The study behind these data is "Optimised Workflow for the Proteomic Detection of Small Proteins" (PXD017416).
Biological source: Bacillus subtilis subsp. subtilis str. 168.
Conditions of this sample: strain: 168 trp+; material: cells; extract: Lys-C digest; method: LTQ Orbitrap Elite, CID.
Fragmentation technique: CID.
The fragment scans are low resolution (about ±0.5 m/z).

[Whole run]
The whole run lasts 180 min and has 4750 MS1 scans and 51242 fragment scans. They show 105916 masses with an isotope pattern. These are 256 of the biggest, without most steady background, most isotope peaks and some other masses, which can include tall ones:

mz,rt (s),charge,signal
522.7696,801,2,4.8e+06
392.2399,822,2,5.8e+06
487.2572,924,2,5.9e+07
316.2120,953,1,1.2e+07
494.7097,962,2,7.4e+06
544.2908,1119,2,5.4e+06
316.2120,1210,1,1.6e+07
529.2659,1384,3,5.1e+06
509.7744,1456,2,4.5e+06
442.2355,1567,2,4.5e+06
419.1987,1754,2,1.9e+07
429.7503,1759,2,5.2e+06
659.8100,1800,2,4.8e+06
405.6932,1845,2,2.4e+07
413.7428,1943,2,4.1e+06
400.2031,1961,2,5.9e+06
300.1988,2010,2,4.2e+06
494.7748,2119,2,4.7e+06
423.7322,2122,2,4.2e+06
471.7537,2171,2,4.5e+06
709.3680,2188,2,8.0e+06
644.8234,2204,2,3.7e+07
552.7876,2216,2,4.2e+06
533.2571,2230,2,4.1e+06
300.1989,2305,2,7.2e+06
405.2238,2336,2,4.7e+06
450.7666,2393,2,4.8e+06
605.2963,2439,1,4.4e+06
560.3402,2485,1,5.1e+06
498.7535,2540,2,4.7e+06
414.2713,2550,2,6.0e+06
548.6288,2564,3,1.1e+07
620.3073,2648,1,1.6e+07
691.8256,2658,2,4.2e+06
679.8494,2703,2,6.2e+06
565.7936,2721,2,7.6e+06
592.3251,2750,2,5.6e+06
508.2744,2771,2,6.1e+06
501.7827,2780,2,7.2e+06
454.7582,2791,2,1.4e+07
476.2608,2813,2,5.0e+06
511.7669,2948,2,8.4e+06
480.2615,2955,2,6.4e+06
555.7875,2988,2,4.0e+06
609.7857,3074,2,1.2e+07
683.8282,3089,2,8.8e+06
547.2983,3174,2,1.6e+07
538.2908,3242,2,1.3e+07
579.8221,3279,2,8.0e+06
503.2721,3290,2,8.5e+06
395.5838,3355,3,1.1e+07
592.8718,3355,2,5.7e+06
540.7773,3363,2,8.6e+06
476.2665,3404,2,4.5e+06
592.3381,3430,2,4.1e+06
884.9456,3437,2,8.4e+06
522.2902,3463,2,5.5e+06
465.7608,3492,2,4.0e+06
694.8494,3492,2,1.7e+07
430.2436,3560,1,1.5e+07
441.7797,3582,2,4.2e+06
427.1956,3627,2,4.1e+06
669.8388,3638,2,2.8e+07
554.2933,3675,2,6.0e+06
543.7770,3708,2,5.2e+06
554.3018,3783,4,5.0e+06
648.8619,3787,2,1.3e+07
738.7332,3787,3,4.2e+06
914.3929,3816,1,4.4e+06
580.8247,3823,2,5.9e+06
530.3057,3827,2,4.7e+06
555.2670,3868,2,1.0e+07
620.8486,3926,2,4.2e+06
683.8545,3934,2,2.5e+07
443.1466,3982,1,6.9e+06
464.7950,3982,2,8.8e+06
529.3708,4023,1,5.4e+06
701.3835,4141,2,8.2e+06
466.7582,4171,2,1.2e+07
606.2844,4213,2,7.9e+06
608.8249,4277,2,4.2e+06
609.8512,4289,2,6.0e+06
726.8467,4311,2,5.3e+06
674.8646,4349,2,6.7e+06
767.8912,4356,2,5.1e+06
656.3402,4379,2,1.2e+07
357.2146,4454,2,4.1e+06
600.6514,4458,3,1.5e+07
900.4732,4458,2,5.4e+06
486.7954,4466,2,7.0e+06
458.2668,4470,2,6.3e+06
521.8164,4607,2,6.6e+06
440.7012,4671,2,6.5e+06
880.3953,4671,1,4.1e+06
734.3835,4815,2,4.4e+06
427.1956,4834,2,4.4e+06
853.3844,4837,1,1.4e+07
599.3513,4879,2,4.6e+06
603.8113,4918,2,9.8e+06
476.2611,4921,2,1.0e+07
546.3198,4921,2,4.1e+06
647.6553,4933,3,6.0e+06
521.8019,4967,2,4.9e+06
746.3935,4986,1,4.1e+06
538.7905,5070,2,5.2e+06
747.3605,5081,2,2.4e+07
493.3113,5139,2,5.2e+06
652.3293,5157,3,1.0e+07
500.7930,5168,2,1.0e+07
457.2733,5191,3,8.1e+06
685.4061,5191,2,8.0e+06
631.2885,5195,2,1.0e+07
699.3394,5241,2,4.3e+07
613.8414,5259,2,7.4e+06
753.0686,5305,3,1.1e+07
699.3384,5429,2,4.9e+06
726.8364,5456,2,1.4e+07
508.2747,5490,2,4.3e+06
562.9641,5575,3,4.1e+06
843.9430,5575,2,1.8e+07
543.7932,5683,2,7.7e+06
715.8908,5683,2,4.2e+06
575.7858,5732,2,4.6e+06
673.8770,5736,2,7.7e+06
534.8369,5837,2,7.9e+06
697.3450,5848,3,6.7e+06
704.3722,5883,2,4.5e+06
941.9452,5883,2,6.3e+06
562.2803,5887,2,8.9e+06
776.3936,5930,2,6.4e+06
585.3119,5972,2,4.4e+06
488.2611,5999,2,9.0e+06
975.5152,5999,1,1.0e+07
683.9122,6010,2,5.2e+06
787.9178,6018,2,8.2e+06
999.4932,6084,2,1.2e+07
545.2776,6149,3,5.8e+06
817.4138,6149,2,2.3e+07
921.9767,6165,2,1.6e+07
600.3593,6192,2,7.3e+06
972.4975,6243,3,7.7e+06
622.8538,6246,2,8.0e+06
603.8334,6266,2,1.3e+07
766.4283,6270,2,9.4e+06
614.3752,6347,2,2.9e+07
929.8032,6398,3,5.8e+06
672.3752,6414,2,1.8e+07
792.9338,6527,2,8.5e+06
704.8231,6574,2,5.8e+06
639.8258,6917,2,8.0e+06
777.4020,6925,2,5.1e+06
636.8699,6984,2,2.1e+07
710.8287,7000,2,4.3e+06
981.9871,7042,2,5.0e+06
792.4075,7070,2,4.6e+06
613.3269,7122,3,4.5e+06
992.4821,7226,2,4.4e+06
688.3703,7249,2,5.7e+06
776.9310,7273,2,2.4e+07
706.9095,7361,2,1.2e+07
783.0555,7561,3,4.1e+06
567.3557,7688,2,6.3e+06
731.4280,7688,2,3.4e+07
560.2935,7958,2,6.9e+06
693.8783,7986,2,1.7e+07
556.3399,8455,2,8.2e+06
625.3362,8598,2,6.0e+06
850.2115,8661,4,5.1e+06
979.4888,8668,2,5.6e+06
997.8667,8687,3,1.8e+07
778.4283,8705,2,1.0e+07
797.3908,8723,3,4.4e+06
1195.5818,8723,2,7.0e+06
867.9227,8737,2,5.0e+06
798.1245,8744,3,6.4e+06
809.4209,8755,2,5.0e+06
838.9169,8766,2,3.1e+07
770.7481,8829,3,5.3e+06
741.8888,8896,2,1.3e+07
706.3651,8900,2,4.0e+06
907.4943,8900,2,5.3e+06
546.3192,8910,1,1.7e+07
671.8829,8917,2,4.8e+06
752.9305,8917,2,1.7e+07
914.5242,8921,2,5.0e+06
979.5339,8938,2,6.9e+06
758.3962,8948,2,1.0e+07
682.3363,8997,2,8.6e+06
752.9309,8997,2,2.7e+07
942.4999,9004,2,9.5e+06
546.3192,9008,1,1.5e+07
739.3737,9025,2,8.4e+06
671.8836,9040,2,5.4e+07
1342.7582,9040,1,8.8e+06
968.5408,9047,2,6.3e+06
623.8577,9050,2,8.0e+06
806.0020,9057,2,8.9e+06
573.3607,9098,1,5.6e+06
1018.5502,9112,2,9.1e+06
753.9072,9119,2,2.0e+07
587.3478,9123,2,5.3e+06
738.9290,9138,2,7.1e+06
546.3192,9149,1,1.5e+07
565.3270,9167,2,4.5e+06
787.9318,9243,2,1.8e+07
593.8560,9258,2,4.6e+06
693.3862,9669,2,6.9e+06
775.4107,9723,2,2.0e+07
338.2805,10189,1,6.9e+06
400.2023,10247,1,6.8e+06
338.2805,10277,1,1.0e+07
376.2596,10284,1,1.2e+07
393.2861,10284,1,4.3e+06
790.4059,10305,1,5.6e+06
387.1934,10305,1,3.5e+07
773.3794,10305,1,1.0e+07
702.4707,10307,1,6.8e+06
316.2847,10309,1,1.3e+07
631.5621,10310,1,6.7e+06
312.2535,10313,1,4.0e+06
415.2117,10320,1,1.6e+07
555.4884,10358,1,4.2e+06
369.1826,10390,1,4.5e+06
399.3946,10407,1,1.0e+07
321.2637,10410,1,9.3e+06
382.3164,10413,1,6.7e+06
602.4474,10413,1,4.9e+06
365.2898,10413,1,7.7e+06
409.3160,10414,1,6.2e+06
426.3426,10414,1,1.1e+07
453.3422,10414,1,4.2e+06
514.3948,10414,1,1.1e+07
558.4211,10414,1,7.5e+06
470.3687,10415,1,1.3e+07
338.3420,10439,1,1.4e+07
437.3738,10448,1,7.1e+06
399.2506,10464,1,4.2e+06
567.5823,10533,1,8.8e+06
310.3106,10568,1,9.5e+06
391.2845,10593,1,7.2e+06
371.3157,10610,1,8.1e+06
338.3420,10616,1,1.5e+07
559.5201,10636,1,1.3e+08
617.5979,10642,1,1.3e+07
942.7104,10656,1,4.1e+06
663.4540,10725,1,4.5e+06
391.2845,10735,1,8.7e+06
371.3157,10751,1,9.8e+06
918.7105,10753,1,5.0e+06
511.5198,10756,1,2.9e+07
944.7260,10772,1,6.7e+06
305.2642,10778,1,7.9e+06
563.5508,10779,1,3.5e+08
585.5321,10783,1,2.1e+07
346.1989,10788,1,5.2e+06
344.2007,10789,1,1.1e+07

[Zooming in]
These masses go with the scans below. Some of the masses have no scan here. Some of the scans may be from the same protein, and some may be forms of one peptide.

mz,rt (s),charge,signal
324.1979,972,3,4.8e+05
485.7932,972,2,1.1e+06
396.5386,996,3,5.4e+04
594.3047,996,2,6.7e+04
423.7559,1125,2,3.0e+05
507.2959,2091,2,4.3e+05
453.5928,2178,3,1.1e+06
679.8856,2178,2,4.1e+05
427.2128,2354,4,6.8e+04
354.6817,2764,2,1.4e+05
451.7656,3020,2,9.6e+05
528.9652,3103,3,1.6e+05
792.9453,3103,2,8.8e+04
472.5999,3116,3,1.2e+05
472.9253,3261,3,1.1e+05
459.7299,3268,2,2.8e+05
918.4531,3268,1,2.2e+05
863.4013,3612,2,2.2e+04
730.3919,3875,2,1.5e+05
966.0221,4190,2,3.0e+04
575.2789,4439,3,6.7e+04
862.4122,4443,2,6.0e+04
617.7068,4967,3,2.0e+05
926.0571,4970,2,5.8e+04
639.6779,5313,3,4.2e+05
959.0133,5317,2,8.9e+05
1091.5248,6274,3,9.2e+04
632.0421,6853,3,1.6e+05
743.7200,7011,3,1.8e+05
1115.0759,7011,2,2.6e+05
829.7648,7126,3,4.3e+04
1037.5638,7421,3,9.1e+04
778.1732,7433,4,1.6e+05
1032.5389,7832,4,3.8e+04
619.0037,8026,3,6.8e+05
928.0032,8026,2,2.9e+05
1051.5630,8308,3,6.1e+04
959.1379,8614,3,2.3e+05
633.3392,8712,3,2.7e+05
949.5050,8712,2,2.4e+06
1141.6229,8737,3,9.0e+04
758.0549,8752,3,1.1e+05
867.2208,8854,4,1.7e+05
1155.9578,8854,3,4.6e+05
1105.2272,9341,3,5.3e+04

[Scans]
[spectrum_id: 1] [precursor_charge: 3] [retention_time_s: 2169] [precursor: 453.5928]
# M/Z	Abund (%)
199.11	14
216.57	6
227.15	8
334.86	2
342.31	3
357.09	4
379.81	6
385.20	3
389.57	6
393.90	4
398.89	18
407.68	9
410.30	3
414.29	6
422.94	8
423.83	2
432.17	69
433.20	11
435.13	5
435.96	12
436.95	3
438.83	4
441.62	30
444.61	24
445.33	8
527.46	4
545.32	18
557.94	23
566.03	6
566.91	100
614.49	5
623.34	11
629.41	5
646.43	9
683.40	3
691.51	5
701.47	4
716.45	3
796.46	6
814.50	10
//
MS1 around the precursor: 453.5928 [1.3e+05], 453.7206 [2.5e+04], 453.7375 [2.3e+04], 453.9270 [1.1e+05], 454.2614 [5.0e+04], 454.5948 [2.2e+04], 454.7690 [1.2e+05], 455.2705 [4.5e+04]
Labelled peaks:
199.11 a2
227.15 b2
342.31 b3
398.89 b7-18^2
407.68 b7^2
414.29 y4-18
432.17 y4
433.20 y4 isotope
545.32 y5
557.94 y10-18^2
566.91 y10^2
623.34 y11^2
646.43 y6
796.46 b7-18
814.50 b7
Assignment: LIDRNTTIPTSK (firm)

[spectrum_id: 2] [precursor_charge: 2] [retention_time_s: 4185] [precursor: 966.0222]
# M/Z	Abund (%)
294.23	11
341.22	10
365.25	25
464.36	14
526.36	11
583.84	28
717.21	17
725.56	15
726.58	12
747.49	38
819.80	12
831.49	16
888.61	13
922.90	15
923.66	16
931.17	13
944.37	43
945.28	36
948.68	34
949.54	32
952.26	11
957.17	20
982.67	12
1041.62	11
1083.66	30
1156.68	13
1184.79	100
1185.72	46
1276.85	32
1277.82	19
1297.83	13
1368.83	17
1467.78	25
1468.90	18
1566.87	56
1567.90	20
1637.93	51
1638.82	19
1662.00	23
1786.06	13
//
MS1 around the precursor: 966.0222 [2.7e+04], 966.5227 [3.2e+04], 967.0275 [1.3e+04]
Labelled peaks:
294.23 y2
341.22 b3
365.25 y3
464.36 y4
526.36 b5
747.49 y7
831.49 y8-17 or y16^2
957.17 parent-18^2
982.67 b9
1083.66 b10
1156.68 a11
1184.79 b11
1185.72 b11 isotope
1276.85 y12
1277.82 y12 isotope
1368.83 b13
1467.78 b14
1468.90 b14 isotope
1566.87 b15
1567.90 b15 isotope
1637.93 b16
1638.82 b16 isotope
1662.00 y16
Assignment: (cam)-VIANAEGNRTTPSVVAFK (fair)

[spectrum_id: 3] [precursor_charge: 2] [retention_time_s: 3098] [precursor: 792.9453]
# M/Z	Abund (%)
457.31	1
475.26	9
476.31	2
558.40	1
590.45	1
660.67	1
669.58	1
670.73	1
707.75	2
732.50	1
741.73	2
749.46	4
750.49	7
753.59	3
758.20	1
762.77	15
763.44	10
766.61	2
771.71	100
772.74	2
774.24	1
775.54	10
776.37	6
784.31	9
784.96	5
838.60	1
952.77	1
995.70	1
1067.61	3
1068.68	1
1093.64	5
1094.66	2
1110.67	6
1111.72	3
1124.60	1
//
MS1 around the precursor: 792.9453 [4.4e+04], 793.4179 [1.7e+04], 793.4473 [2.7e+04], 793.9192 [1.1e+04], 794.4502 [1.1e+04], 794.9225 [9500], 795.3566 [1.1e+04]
Labelled peaks:
475.26 y5
476.31 y5 isotope
753.59 b7
784.31 parent-18^2
1093.64 b10-17
1094.66 b10-17 isotope
1110.67 b10
1111.72 b10 isotope
Assignment: NGIVNVRAK(carb)DLGTGK (speculative); alternatively (carb)-NGIVNVRAKDLGTGK (speculative)
These differ only in where the modification sits.

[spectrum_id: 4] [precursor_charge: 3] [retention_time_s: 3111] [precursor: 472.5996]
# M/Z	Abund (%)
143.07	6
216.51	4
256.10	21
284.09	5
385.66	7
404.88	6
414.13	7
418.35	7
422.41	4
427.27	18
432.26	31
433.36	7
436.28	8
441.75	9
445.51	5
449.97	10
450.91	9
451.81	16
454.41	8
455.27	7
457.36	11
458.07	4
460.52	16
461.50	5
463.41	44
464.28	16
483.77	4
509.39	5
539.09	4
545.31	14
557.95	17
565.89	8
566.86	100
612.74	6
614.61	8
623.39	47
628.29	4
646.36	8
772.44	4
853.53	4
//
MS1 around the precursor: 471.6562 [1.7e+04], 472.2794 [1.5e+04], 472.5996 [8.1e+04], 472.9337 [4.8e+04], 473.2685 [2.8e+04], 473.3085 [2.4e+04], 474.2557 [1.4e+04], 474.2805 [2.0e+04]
Compared with scan 1, this peptide measures about 57.02 Da heavier. Recurring here: scan 1's y4, y5, y6, y10^2 and y11^2. Shifted by that mass, divided by the ion's charge: scan 1's b2 to 284.09, b7^2 to 436.28.
Labelled peaks:
143.07 a1
256.10 a2
284.09 b2
385.66 b6^2
414.13 y4-18
427.27 b7-18^2
432.26 y4
433.36 y4 isotope
436.28 b7^2
483.77 b8-18^2
509.39 y9^2
545.31 y5
557.95 y10-18^2
566.86 y10^2
614.61 y11-18^2
623.39 y11^2
646.36 y6
853.53 b7-18
Assignment: (cam)-LIDRNTTIPTSK (fair)

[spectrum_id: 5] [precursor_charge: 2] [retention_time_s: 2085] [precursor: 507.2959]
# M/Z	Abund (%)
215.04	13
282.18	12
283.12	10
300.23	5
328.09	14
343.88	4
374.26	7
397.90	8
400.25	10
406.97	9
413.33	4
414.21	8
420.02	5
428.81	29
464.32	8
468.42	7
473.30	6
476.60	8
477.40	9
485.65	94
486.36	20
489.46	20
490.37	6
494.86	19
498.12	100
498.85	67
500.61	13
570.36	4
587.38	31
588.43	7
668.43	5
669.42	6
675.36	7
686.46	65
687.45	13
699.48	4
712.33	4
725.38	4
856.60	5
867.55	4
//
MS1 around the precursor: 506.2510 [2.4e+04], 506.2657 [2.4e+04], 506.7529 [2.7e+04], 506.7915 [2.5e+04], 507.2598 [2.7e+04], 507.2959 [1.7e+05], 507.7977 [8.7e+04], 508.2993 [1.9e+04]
Labelled peaks:
215.04 b2
300.23 a3
328.09 b3
343.88 y6^2
374.26 y3
400.25 y7^2
428.81 y8^2
473.30 y4
498.12 parent-18^2
570.36 y5-17
587.38 y5
588.43 y5 isotope
668.43 y6-18
669.42 y6-17
686.46 y6
687.45 y6 isotope
856.60 y8
867.55 b8
Assignment: (carb)-NGIVNVRAK (good)

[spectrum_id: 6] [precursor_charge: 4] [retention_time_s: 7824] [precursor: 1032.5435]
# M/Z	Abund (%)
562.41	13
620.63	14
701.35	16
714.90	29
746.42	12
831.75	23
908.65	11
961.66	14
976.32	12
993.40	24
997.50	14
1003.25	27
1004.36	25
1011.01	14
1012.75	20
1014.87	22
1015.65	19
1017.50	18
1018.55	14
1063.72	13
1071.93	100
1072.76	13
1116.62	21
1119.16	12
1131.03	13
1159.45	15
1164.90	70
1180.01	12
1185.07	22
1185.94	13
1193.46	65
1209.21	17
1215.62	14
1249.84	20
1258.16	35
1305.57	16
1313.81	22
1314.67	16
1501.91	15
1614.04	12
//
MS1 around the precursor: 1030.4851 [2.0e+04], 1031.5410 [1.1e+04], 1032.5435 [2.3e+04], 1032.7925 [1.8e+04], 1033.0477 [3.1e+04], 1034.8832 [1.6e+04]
Labelled peaks:
714.90 y20^3
993.40 b20^2
1071.93 y20^2
1164.90 y22^2
1193.46 y23^2
1614.04 b16
Assignment: VIGIDLGTTNSC(cam)VAVLEGGEPK(carb)VIANAEGNRTTPSVVAFK (speculative)

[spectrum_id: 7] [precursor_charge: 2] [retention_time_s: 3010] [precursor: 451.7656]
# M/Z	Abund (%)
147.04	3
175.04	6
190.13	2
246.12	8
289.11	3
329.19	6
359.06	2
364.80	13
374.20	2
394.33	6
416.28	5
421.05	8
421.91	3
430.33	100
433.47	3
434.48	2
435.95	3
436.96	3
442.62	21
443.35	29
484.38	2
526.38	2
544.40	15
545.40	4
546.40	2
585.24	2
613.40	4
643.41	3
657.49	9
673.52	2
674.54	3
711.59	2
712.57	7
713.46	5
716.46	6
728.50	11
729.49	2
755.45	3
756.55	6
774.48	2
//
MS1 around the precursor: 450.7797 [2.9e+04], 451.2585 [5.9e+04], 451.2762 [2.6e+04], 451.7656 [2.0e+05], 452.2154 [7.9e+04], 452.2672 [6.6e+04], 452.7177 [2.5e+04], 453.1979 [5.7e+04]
Labelled peaks:
175.04 b1
246.12 b2
364.80 y6^2
416.28 y3
442.62 parent-18^2
526.38 y4-18
544.40 y4
545.40 y4 isotope
643.41 b5
657.49 y5
728.50 y6
729.49 y6 isotope
756.55 b6
Assignment: (carb)-MALQRLK (good)

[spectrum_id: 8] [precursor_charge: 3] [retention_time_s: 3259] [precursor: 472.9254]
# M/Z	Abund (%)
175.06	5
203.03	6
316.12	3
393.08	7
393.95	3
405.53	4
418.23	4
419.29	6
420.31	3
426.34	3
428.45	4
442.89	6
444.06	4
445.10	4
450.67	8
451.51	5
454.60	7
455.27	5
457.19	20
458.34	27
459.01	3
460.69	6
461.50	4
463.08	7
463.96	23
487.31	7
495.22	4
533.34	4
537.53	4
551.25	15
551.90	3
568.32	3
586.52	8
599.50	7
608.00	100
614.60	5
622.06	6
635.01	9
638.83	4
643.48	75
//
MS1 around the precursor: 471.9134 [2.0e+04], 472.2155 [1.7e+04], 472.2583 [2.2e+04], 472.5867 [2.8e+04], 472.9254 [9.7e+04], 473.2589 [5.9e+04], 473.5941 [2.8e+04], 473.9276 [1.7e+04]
Labelled peaks:
175.06 a2
203.03 b2
316.12 b3
418.23 y4
487.31 y8^2
533.34 y5
551.25 y9^2
608.00 y10^2
643.48 y11^2
Assignment: MALQRLK(carb)DAAEK (good)

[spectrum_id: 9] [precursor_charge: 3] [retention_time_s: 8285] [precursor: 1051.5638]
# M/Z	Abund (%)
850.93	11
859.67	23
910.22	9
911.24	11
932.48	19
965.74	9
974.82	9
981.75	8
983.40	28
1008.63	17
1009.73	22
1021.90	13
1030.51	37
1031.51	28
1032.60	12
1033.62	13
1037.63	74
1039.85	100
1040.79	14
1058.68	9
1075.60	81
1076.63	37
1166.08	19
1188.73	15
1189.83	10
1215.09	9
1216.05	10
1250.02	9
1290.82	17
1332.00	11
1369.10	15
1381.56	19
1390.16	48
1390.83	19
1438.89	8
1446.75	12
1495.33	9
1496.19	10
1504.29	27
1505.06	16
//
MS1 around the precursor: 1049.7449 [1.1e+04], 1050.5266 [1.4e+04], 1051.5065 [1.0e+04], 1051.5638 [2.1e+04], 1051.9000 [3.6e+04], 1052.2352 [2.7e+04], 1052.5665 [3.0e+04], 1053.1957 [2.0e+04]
Labelled peaks:
850.93 y15^2
859.67 b7
983.40 y18^2
1039.85 y19^2
1058.68 b9-17
1075.60 b9
1076.63 b9 isotope
1166.08 b21^2
1188.73 b10
1189.83 b10 isotope
1250.02 b23-18^2
1290.82 y11
1390.16 b25^2
1446.75 y13 or b26^2
Assignment: (carb)-TLGRFQLTDIPPAPRGVPQIEVSFDIDK (speculative)

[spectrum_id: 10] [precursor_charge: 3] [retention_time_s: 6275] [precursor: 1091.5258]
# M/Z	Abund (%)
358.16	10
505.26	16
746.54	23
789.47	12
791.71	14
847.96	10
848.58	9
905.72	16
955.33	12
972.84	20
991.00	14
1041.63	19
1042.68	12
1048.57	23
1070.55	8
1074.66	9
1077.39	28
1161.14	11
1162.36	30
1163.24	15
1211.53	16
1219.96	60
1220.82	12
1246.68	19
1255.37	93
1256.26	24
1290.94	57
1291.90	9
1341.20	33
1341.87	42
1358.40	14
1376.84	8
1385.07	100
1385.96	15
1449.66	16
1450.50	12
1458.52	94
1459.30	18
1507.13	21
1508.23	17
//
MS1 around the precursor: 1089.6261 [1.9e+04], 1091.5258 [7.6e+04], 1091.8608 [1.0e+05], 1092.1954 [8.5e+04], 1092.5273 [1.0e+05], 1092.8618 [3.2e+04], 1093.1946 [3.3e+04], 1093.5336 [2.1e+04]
Labelled peaks:
358.16 b3
505.26 b4
791.71 y14^2
847.96 y15^2
905.72 y16^2
955.33 y17^2 or b18-18^2
972.84 y27^3
1048.57 y29^3
1162.36 y21^2
1219.96 y22^2
1255.37 y23^2
1290.94 y24^2
1341.20 y25^2
1385.07 y26^2
1458.52 y27^2
1507.13 b28^2
Assignment: (carb)-SQVFSTAADNQTAVDIHVLQGERPMSADNK (good)

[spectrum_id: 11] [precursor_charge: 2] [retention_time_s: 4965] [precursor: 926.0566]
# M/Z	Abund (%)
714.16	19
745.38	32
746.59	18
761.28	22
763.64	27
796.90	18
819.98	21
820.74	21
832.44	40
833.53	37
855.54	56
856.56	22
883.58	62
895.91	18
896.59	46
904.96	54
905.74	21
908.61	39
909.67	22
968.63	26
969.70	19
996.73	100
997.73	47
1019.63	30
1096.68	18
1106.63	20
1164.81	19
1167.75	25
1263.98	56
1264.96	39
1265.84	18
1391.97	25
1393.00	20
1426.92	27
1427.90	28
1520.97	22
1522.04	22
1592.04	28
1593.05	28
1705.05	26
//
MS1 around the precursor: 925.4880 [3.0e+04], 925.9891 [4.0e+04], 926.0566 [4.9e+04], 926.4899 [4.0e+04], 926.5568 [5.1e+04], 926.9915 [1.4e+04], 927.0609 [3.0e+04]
Labelled peaks:
714.16 y14^2
761.28 b15^2
763.64 y15^2
819.98 y16^2
855.54 y8
856.56 y8 isotope
883.58 b9
968.63 y9
969.70 y9 isotope
996.73 b10
997.73 b10 isotope
1164.81 b12
1263.98 b13
1264.96 b13 isotope
1391.97 b14
1393.00 b14 isotope
1426.92 y14
1427.90 y14 isotope
1520.97 b15
1522.04 b15 isotope
1592.04 b16
1593.05 b16 isotope
1705.05 b17
Assignment: VILVGGSTRIPAVQEAIK (firm)

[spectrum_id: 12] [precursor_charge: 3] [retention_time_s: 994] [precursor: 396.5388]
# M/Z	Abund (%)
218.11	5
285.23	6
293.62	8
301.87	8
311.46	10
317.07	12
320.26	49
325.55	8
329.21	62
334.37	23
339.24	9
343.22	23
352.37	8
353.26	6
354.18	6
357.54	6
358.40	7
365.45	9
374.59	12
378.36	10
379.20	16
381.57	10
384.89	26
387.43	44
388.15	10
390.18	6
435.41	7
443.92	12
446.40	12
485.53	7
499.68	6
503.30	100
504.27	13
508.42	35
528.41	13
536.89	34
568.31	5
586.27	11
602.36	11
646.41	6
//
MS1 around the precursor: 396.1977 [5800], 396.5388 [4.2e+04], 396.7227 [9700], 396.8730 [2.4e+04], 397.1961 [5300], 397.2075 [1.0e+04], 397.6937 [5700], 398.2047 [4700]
Labelled peaks:
218.11 y2
293.62 b5^2
301.87 y6^2
317.07 y3
334.37 b6-18^2
343.22 b6^2
358.40 y10^3
443.92 y8^2
446.40 y4
503.30 y5
504.27 y5 isotope
508.42 y9^2
536.89 y10^2
568.31 b5-18
586.27 b5
602.36 y6
Assignment: DGERQVGEVAK (firm)

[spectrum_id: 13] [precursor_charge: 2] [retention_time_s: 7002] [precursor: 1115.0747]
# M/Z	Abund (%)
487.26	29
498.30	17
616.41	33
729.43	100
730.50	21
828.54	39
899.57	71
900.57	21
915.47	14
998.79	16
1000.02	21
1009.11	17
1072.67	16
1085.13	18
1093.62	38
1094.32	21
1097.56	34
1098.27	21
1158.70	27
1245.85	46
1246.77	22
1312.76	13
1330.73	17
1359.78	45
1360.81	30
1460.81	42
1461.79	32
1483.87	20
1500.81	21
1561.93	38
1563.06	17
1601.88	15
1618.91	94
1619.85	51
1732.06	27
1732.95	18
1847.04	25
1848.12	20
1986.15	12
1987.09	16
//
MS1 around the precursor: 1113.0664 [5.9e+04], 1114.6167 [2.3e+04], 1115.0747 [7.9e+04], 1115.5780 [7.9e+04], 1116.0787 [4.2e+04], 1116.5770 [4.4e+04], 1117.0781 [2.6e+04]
Labelled peaks:
487.26 y5
498.30 b5
616.41 y6
729.43 y7
730.50 y7 isotope
828.54 y8
899.57 y9
900.57 y9 isotope
998.79 y10
1009.11 y20^2
1158.70 y11
1245.85 y12
1246.77 y12 isotope
1312.76 b13-18
1330.73 b13
1359.78 y13
1360.81 y13 isotope
1460.81 y14
1461.79 y14 isotope
1483.87 b15-17
1500.81 b15
1561.93 y15
1563.06 y15 isotope
1601.88 y16-17
1618.91 y16
1619.85 y16 isotope
1732.06 y17
1732.95 y17 isotope
1847.04 y18
1848.12 y18 isotope
1986.15 b20
1987.09 b20 isotope
Assignment: VIGIDLGTTNSC(cam)VAVLEGGEPK (firm)

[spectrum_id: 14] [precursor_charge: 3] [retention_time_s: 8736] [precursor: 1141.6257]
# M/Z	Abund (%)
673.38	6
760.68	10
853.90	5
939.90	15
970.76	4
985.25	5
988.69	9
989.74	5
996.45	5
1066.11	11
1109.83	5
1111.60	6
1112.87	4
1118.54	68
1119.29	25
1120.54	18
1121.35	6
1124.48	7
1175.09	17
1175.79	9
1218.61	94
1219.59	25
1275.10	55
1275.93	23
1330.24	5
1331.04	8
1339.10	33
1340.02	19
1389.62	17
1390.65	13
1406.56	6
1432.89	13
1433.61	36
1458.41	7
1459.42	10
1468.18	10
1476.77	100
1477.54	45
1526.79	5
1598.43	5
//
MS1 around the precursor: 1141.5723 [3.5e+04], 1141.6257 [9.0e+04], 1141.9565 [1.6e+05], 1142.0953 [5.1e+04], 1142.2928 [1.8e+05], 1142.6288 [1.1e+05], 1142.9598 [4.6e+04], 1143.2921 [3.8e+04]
Labelled peaks:
760.68 y14^2
853.90 y16^2
939.90 y18^2
996.45 y19^2
1112.87 b23-18^2
1118.54 y21^2
1175.09 y22^2
1218.61 y23^2
1275.10 y24^2
1339.10 y25^2
1389.62 y26^2
1432.89 y27^2 or b14
1476.77 y28^2
Assignment: DLSGVSSTQISLPFITAGEAGPLHLELTLTRAK (good)

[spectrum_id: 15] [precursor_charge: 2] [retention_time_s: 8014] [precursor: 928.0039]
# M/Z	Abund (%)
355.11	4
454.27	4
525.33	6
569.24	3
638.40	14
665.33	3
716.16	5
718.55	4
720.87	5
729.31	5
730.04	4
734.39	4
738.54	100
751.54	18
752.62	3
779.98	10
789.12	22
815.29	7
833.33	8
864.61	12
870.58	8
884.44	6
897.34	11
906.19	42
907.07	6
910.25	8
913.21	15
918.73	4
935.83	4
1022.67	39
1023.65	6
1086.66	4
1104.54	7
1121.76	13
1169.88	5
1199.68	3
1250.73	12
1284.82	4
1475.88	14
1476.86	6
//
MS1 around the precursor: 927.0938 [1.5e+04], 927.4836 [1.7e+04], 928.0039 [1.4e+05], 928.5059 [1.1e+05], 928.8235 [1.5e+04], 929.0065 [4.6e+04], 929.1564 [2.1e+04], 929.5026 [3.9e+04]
Labelled peaks:
525.33 y4
638.40 y5
716.16 b6-18
738.54 y13^2
751.54 y6
752.62 y6 isotope
779.98 y14-18^2
789.12 y14^2
815.29 b7-18
833.33 b7
864.61 y7
870.58 y15^2
1022.67 y9
1023.65 y9 isotope
1086.66 b10-18
1104.54 b10
1121.76 y10
1199.68 b11-18
1250.73 y11
1475.88 y13
1476.86 y13 isotope
Assignment: DYTPQEVSAIILQHLK (firm)

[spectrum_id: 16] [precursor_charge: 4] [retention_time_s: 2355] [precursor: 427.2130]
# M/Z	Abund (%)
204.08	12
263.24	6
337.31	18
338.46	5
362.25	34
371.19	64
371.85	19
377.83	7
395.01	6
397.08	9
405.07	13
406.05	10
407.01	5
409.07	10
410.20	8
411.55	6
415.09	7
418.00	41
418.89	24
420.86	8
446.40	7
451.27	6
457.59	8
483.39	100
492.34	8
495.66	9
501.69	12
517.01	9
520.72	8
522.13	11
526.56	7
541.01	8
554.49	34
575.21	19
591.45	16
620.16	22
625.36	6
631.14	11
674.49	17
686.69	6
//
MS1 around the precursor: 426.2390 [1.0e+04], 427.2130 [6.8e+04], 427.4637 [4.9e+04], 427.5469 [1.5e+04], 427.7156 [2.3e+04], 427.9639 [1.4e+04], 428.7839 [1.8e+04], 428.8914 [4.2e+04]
Labelled peaks:
204.08 y2
263.24 b4^2
337.31 b2
371.19 b6^2
446.40 y4
457.59 y12^3
483.39 y8^2
517.01 b8^2
541.01 y9^2
575.21 y5
591.45 y10^2
620.16 y11^2
631.14 b10^2
674.49 y6
Assignment: (carb)-RHMGTDYKVEIEGK (fair)

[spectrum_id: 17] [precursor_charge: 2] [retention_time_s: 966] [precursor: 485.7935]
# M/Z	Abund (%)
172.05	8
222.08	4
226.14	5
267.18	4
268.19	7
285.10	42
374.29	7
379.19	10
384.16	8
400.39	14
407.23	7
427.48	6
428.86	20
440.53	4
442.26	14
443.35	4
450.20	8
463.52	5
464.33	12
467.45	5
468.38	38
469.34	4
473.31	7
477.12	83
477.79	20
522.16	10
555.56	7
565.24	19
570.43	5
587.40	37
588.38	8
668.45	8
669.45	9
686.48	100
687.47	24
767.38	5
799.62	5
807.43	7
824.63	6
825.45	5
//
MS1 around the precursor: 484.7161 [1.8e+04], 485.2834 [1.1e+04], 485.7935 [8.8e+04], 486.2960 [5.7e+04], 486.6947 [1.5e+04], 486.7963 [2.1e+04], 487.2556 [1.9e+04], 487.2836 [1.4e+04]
Against scan 5, this peptide measures about 43.00 Da lighter. Shared peaks include that scan's y3, y4, y5, y6, y7^2 and y8^2. Shifted by that mass: scan 5's b2 to 172.05, b3 to 285.10.
Labelled peaks:
172.05 b2
267.18 b3-18
268.19 b3-17
285.10 b3
374.29 y3
384.16 b4
400.39 y7^2
428.86 y8^2
473.31 y4
477.12 parent-18^2
570.43 y5-17
587.40 y5
588.38 y5 isotope
668.45 y6-18
669.45 y6-17
686.48 y6
687.47 y6 isotope
799.62 y7
807.43 b8-17
Assignment: NGIVNVRAK (firm)

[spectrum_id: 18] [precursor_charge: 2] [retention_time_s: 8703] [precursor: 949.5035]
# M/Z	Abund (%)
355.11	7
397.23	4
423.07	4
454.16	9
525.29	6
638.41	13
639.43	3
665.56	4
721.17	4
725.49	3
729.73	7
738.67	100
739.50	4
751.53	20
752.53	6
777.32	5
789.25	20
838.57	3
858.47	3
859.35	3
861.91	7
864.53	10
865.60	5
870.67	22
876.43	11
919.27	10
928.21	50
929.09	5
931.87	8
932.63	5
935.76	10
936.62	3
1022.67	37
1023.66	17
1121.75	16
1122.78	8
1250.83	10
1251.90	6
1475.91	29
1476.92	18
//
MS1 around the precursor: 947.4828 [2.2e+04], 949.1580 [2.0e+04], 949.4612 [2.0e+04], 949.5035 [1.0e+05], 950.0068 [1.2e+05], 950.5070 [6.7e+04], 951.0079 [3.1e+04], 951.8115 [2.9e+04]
Relative to scan 15, this peptide measures about 43.00 Da heavier. Recurring here: that scan's y7, y9, y10, y11, y13, y13^2, y14^2 and y15^2. Moved by the same mass: scan 15's b7 to 876.43.
Labelled peaks:
397.23 y3
423.07 b3
525.29 y4
638.41 y5
639.43 y5 isotope
738.67 y13^2
751.53 y6
752.53 y6 isotope
777.32 b6
789.25 y14^2
858.47 b7-18
859.35 b7-17
864.53 y7
865.60 y7 isotope
870.67 y15^2
876.43 b7
935.76 y8
936.62 y8 isotope
1022.67 y9
1023.66 y9 isotope
1121.75 y10
1122.78 y10 isotope
1250.83 y11
1251.90 y11 isotope
1475.91 y13
1476.92 y13 isotope
Assignment: (carb)-DYTPQEVSAIILQHLK (good)

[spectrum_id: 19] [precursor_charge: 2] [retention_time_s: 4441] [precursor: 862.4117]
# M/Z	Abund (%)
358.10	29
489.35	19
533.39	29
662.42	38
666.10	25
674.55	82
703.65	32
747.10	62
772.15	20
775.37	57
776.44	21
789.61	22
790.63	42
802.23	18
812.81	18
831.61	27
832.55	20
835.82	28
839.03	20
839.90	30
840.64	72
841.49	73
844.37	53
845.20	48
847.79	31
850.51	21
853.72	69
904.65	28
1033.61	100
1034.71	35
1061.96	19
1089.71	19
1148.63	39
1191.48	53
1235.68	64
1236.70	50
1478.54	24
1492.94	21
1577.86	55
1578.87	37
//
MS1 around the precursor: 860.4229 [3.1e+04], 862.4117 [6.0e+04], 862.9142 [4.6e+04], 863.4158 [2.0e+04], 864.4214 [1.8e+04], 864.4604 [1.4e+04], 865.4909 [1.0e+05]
Labelled peaks:
358.10 b4-18
489.35 b5
533.39 y4
662.42 y5
666.10 y11-18^2 or b12-17^2
674.55 b12^2
703.65 y12^2
747.10 y13^2
775.37 y6
776.44 y6 isotope
789.61 b14^2
790.63 y14^2
853.72 parent-18^2
904.65 y7
1033.61 y8
1034.71 y8 isotope
1148.63 y9
1191.48 b11
1235.68 y10
1236.70 y10 isotope
1492.94 y13
1577.86 b14
1578.87 b14 isotope
Assignment: (cam)-SSSGLSDEEIERMVK (good)

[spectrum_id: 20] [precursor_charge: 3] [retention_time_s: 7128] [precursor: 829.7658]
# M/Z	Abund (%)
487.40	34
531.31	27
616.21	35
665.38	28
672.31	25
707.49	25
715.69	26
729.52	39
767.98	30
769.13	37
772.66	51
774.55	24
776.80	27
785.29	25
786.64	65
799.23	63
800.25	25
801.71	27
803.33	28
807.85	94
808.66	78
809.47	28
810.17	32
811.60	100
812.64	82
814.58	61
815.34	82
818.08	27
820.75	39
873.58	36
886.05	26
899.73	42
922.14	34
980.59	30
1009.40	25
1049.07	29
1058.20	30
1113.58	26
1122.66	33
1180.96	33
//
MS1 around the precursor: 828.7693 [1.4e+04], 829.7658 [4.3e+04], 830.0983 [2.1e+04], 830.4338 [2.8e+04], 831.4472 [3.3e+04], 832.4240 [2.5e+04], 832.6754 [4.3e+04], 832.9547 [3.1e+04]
Labelled peaks:
487.40 y5
616.21 y6
665.38 b13^2
729.52 y7
810.17 y16^2
899.73 y9
980.59 y19^2 or y10-18
1009.40 y20^2
1049.07 b21-18^2
1058.20 b21^2
1113.58 b22-18^2
1122.66 b22^2
Assignment: (carb)-SKVIGIDLGTTNSC(cam)VAVLEGGEPK (speculative)

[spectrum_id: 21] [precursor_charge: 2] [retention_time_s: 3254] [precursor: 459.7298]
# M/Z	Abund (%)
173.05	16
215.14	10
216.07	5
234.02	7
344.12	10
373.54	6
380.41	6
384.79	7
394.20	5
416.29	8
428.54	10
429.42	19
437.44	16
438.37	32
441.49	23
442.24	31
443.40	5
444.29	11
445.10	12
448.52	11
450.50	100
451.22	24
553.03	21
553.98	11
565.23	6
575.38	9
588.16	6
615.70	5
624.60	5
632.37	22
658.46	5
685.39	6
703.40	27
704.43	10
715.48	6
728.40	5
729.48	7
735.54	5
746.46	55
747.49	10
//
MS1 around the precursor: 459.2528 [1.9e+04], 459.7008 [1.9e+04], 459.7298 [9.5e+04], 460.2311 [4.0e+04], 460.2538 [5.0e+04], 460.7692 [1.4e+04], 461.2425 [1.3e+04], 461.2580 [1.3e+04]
Labelled peaks:
173.05 b1
234.02 y2
344.12 b3
444.29 y4-18
450.50 parent-18^2
575.38 y5
632.37 y6
685.39 b6
728.40 y7-18
729.48 y7-17
746.46 y7
747.49 y7 isotope
Assignment: (carb)-ENGIDLSK (good)

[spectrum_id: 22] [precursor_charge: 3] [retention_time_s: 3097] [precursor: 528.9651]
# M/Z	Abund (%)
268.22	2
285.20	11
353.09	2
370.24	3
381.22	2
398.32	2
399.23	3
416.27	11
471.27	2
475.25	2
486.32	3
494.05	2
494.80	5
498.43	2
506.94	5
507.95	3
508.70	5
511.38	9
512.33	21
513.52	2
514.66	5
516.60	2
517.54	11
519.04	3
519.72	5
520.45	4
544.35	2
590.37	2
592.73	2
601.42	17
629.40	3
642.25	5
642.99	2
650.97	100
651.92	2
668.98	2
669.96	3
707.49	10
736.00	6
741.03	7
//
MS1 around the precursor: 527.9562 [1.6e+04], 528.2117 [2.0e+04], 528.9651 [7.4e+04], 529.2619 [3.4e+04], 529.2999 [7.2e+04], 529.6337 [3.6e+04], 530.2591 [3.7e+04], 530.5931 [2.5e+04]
Relative to scan 17, the neutral mass is about 614.30 Da heavier. Shared peaks include scan 17's b3. Moved by the same mass, divided by the ion's charge: that scan's y7^2 to 707.49 (y13^2 here), y8^2 to 736.00 (y14^2 here).
Labelled peaks:
285.20 b3
381.22 y7^2
475.25 y5
494.80 y9^2
544.35 y10^2
601.42 y11^2
650.97 y12^2
707.49 y13^2
736.00 y14^2
Assignment: NGIVNVRAK(carb)DLGTGK (fair); alternatively NGIVNVRAKDLGTGK(carb) (speculative)
These differ only in where the modification sits.

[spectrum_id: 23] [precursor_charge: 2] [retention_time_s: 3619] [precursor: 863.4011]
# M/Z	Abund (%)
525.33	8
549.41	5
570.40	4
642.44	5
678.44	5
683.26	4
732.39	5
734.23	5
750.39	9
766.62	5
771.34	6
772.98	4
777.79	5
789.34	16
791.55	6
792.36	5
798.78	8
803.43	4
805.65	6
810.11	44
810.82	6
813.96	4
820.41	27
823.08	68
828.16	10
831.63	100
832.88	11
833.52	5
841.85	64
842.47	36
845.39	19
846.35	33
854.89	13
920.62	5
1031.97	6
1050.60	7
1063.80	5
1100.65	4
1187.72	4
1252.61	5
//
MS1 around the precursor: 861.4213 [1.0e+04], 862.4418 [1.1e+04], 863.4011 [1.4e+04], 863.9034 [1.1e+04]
Labelled peaks:
525.33 y8^2
549.41 y4
678.44 y5
789.34 y14-18^2 or b8-17
791.55 y6
798.78 y14^2
920.62 y7
Assignment: (carb)-SSSGLSDEEIERM(ox)VK (speculative)

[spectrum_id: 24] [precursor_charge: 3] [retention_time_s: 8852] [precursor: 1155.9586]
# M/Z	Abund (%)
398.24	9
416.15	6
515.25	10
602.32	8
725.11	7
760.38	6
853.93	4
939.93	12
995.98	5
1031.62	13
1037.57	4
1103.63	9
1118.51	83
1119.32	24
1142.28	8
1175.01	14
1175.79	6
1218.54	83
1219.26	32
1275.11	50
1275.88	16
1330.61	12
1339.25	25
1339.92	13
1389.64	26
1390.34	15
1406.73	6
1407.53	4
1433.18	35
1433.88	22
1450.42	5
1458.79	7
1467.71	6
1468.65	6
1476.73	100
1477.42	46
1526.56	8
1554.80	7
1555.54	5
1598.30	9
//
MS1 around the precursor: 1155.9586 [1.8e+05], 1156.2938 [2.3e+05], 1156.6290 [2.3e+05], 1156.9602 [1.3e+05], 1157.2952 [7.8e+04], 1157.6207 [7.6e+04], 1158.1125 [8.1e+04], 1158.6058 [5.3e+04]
Labelled peaks:
398.24 b4-18
416.15 b4
515.25 b5
602.32 b6
725.11 y13^2
760.38 y14^2
853.93 y16^2
939.93 y18^2
995.98 y19^2
1031.62 b10
1103.63 y32^3
1118.51 b11 or y21^2
1175.01 y22^2
1218.54 y23^2
1275.11 y24^2
1339.25 y25^2
1389.64 y26^2 or b27^2
1433.18 y27^2
1458.79 b14-17
1476.73 y28^2
1554.80 y30^2
1598.30 y31^2
Assignment: (carb)-DLSGVSSTQISLPFITAGEAGPLHLELTLTRAK (tentative)

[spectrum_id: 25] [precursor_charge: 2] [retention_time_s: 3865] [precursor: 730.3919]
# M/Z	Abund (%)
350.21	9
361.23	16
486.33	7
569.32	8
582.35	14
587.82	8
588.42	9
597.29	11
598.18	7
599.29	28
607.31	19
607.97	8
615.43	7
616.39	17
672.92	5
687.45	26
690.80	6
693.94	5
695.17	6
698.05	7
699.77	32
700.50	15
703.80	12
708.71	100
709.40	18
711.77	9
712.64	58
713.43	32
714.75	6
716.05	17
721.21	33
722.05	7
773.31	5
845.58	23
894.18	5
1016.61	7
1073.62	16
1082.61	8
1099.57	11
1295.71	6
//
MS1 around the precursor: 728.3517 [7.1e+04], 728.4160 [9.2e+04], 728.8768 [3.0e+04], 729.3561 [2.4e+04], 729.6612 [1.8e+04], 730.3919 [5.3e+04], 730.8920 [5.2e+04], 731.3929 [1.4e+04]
Labelled peaks:
361.23 y3
587.82 y10^2
588.42 y5
597.29 b6-18
607.31 y11-18^2
615.43 b6
616.39 y11^2
672.92 y12^2
721.21 parent-18^2
845.58 y7
1016.61 y8
1073.62 y9
1082.61 b10-17
1099.57 b10
1295.71 b12-18
Assignment: DLGTGK(carb)EQNITIK (good)

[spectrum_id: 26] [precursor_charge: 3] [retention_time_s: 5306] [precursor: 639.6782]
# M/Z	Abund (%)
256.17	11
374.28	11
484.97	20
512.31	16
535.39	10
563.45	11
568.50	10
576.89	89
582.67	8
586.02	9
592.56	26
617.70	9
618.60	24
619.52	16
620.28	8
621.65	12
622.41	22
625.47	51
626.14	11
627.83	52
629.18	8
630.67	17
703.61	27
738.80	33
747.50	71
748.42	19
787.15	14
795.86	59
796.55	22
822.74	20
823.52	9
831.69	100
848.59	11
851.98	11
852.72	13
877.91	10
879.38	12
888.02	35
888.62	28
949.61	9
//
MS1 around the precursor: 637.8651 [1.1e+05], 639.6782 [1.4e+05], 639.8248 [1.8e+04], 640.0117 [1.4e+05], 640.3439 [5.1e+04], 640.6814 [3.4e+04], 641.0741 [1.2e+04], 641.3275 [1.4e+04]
Labelled peaks:
256.17 b2
374.28 y7^2
484.97 b9^2
512.31 b5
535.39 b10^2
563.45 y5
576.89 b11-18^2
586.02 b11^2
592.56 y17^3
625.47 b12-18^2
703.61 y13^2
738.80 y14^2
747.50 y7
748.42 y7 isotope
787.15 y15-18^2
795.86 y15^2
831.69 y16^2
848.59 y8
888.02 y17^2
949.61 y9
Assignment: (carb)-VIANAEGNRTTPSVVAFK (good)

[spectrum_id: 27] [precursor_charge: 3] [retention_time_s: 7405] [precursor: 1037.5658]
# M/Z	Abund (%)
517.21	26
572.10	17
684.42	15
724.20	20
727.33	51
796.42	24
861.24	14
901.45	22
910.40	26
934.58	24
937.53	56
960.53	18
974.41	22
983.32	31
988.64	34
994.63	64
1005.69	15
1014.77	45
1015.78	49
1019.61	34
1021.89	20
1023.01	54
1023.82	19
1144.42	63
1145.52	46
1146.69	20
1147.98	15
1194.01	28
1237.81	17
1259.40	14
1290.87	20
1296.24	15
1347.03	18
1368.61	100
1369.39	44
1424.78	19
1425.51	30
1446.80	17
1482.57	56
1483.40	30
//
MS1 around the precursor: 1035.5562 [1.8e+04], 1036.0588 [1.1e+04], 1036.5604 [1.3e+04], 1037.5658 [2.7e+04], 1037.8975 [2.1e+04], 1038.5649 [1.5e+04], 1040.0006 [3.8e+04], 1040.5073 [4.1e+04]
Labelled peaks:
517.21 b9^2
724.20 y6 or y13^2
796.42 b22^3
861.24 b16^2
901.45 b17-18^2
910.40 b17^2
934.58 y17^2
983.32 y18^2
988.64 b27^3
1023.01 b19^2
1144.42 b21^2
1147.98 y21^2
1194.01 b22^2
1259.40 y23-18^2
1290.87 y11
1368.61 b25^2
1424.78 b26^2
1446.80 y13
1482.57 b27^2
Assignment: TLGRFQLTDIPPAPRGVPQIEVSFDIDK with an M+1 precursor (firm)

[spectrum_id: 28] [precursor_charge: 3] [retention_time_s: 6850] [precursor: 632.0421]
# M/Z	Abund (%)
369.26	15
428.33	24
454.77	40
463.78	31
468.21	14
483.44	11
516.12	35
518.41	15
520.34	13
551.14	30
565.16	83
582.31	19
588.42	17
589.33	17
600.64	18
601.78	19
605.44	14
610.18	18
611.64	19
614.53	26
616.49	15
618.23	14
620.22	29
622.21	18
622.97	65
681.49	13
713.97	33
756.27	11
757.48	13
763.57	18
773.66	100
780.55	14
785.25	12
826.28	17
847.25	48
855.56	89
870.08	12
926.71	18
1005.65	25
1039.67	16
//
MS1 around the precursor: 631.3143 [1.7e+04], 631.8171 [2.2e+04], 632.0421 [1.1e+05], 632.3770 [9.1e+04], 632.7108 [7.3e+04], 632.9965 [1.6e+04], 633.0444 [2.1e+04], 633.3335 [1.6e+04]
Labelled peaks:
369.26 b3
428.33 y8^2
463.78 b9^2
468.21 b4
520.34 b10^2
582.31 b6
588.42 y5
713.97 y14^2
763.57 y15^2
773.66 b15-18^2
855.56 y8
926.71 b9
1039.67 b10
Assignment: (carb)-VILVGGSTRIPAVQEAIK (tentative)

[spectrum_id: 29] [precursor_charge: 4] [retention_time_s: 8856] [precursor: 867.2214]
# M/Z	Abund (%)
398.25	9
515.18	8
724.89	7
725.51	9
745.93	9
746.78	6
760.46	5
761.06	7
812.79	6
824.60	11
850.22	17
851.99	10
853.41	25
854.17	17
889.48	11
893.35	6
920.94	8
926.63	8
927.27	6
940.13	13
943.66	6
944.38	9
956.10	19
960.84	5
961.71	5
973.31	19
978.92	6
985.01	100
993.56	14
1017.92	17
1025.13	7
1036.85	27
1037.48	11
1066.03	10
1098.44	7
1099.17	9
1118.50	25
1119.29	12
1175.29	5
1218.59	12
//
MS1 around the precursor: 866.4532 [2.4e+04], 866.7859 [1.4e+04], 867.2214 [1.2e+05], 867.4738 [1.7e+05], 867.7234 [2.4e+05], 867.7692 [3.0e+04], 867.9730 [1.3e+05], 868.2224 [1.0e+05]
Labelled peaks:
398.25 b4-18
515.18 b5
724.89 y13^2
745.93 y21^3
760.46 y14^2
812.79 y23^3
850.22 y24^3
853.41 y16^2
889.48 y17^2
926.63 y26^3
985.01 y28^3
1017.92 y29^3
1036.85 y30^3
1118.50 b11
1218.59 y23^2
Assignment: (carb)-DLSGVSSTQISLPFITAGEAGPLHLELTLTRAK (speculative)

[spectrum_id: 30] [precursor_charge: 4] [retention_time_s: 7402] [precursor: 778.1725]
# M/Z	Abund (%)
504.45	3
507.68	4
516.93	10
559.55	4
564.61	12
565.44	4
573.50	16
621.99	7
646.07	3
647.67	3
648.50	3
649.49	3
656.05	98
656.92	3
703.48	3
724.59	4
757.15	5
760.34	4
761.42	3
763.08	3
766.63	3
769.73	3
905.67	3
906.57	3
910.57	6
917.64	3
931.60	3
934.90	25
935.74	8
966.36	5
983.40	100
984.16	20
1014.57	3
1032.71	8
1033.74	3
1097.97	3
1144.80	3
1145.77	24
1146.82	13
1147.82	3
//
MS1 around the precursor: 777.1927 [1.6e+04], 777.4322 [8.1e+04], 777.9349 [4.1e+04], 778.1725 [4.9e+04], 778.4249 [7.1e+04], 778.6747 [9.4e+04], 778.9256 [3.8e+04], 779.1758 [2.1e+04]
Labelled peaks:
516.93 b9^2
564.61 b10-18^2
573.50 b10^2
656.05 y18^3
703.48 b6
724.59 y6
917.64 b8
934.90 y17^2
983.40 y18^2
1032.71 b9
1033.74 b9 isotope
1145.77 b10
1146.82 b10 isotope
Assignment: TLGRFQLTDIPPAPRGVPQIEVSFDIDK (good)

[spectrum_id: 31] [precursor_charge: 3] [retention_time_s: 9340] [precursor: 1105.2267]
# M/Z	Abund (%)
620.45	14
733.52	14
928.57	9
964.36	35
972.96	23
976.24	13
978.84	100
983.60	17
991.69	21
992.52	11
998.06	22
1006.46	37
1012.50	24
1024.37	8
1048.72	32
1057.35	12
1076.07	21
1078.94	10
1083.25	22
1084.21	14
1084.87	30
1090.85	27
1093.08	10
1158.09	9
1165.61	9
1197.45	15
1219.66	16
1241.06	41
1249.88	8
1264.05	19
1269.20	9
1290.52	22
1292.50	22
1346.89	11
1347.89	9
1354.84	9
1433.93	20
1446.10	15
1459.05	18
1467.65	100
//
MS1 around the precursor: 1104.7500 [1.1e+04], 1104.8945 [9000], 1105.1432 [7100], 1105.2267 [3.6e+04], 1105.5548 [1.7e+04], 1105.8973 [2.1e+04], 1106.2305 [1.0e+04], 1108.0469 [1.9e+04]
Labelled peaks:
620.45 y6
733.52 y7
983.60 y9
991.69 b9
992.52 b9 isotope
1241.06 y22^2
1346.89 y12
1433.93 y13
1459.05 y26-18^2
1467.65 y26^2
Assignment: DYTPQEVSAIILEHLK(carb)SYAESYLGETVSK (speculative)

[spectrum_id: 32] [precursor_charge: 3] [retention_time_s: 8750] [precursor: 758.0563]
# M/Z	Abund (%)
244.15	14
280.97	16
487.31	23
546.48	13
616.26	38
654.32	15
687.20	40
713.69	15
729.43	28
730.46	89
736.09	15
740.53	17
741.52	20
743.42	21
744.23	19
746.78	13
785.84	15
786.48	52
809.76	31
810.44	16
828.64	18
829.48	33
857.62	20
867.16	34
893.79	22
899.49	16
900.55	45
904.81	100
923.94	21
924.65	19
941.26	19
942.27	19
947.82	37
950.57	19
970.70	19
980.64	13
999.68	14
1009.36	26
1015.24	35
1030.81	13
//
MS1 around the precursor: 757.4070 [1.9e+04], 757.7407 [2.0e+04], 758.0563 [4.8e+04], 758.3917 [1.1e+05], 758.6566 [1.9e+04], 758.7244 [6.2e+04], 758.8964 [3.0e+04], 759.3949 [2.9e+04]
Compared with scan 13, this peptide measures about 43.01 Da heavier. The peaks in common include scan 13's y5, y6, y7, y8, y9 and y20^2.
Labelled peaks:
244.15 y2
487.31 y5
616.26 y6
654.32 b6
687.20 b13^2
729.43 y7
809.76 y16^2
828.64 y8
857.62 y17-18^2
893.79 b17^2
899.49 y9
923.94 y18^2
950.57 b19^2
980.64 y19^2 or y10-18
1009.36 y20^2
1015.24 b20^2
Assignment: (carb)-VIGIDLGTTNSC(cam)VAVLEGGEPK (fair)

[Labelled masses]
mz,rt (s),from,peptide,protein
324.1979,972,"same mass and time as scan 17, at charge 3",NGIVNVRAK,dnaK
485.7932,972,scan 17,NGIVNVRAK,dnaK
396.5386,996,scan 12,DGERQVGEVAK,dnaK (or a close relative)
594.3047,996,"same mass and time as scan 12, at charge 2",DGERQVGEVAK,dnaK (or a close relative)
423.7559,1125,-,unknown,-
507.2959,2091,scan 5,(carb)-NGIVNVRAK,dnaK
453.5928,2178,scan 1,LIDRNTTIPTSK,dnaK
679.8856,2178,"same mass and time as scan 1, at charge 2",LIDRNTTIPTSK,dnaK
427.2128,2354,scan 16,(carb)-RHMGTDYKVEIEGK (uncertain),"dnaK, if the peptide is right"
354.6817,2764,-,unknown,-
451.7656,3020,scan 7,(carb)-MALQRLK,dnaK
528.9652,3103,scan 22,NGIVNVRAK(carb)DLGTGK (site uncertain),dnaK
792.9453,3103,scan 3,NGIVNVRAK(carb)DLGTGK (only a guess),"dnaK, if the peptide is right"
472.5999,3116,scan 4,(cam)-LIDRNTTIPTSK (uncertain),"dnaK, if the peptide is right"
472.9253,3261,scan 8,MALQRLK(carb)DAAEK,dnaK
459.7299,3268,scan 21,(carb)-ENGIDLSK,dnaK
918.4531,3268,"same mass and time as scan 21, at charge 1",(carb)-ENGIDLSK,dnaK
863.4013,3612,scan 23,(carb)-SSSGLSDEEIERM(ox)VK (only a guess),"dnaK, if the peptide is right"
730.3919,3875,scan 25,DLGTGK(carb)EQNITIK,dnaK
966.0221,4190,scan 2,(cam)-VIANAEGNRTTPSVVAFK (uncertain),"dnaK, if the peptide is right"
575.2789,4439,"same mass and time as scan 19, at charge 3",(cam)-SSSGLSDEEIERMVK,dnaK
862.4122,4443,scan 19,(cam)-SSSGLSDEEIERMVK,dnaK
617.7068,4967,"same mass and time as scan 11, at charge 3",VILVGGSTRIPAVQEAIK,dnaK
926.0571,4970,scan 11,VILVGGSTRIPAVQEAIK,dnaK
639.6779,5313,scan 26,(carb)-VIANAEGNRTTPSVVAFK,dnaK
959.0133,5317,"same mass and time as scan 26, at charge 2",(carb)-VIANAEGNRTTPSVVAFK,dnaK
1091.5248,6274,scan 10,(carb)-SQVFSTAADNQTAVDIHVLQGERPMSADNK,dnaK
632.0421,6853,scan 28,(carb)-VILVGGSTRIPAVQEAIK (only a guess),"dnaK, if the peptide is right"
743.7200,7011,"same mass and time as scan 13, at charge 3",VIGIDLGTTNSC(cam)VAVLEGGEPK,dnaK
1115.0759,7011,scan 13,VIGIDLGTTNSC(cam)VAVLEGGEPK,dnaK
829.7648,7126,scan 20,(carb)-SKVIGIDLGTTNSC(cam)VAVLEGGEPK (only a guess),"dnaK, if the peptide is right"
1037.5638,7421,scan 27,TLGRFQLTDIPPAPRGVPQIEVSFDIDK with an M+1 precursor,dnaK
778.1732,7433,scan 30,TLGRFQLTDIPPAPRGVPQIEVSFDIDK,dnaK
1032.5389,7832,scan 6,VIGIDLGTTNSC(cam)VAVLEGGEPK(carb)VIANAEGNRTTPSVVAFK (only a guess),"dnaK, if the peptide is right"
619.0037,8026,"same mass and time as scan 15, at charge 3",DYTPQEVSAIILQHLK,dnaK
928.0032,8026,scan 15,DYTPQEVSAIILQHLK,dnaK
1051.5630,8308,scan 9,(carb)-TLGRFQLTDIPPAPRGVPQIEVSFDIDK (only a guess),"dnaK, if the peptide is right"
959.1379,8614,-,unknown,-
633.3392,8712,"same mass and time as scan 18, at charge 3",(carb)-DYTPQEVSAIILQHLK,dnaK
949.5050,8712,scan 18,(carb)-DYTPQEVSAIILQHLK,dnaK
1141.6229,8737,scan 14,DLSGVSSTQISLPFITAGEAGPLHLELTLTRAK,dnaK
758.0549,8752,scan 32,(carb)-VIGIDLGTTNSC(cam)VAVLEGGEPK (uncertain),"dnaK, if the peptide is right"
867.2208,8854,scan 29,(carb)-DLSGVSSTQISLPFITAGEAGPLHLELTLTRAK (only a guess),"dnaK, if the peptide is right"
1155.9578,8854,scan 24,(carb)-DLSGVSSTQISLPFITAGEAGPLHLELTLTRAK (only a guess),"dnaK, if the peptide is right"
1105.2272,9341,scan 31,DYTPQEVSAIILEHLK(carb)SYAESYLGETVSK (only a guess),"dnaK (or a close relative), if the peptide is right"

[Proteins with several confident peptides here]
- Scans 1, 5, 7, 8, 10, 11, 12, 13, 14, 15, 17, 18, 19, 21, 22, 25, 26, 27 and 30: 16 peptides of Chaperone protein DnaK (dnaK, P17820). These scans cover residues 4-54, 83-98, 217-224, 227-238, 242-274, 307-324 and 381-487 of its 611 residues. 1 of the peptides could also come from a close relative. Scans 2, 3, 4, 6, 9, 16, 20, 23, 24, 28, 29, 31 and 32 may belong here too.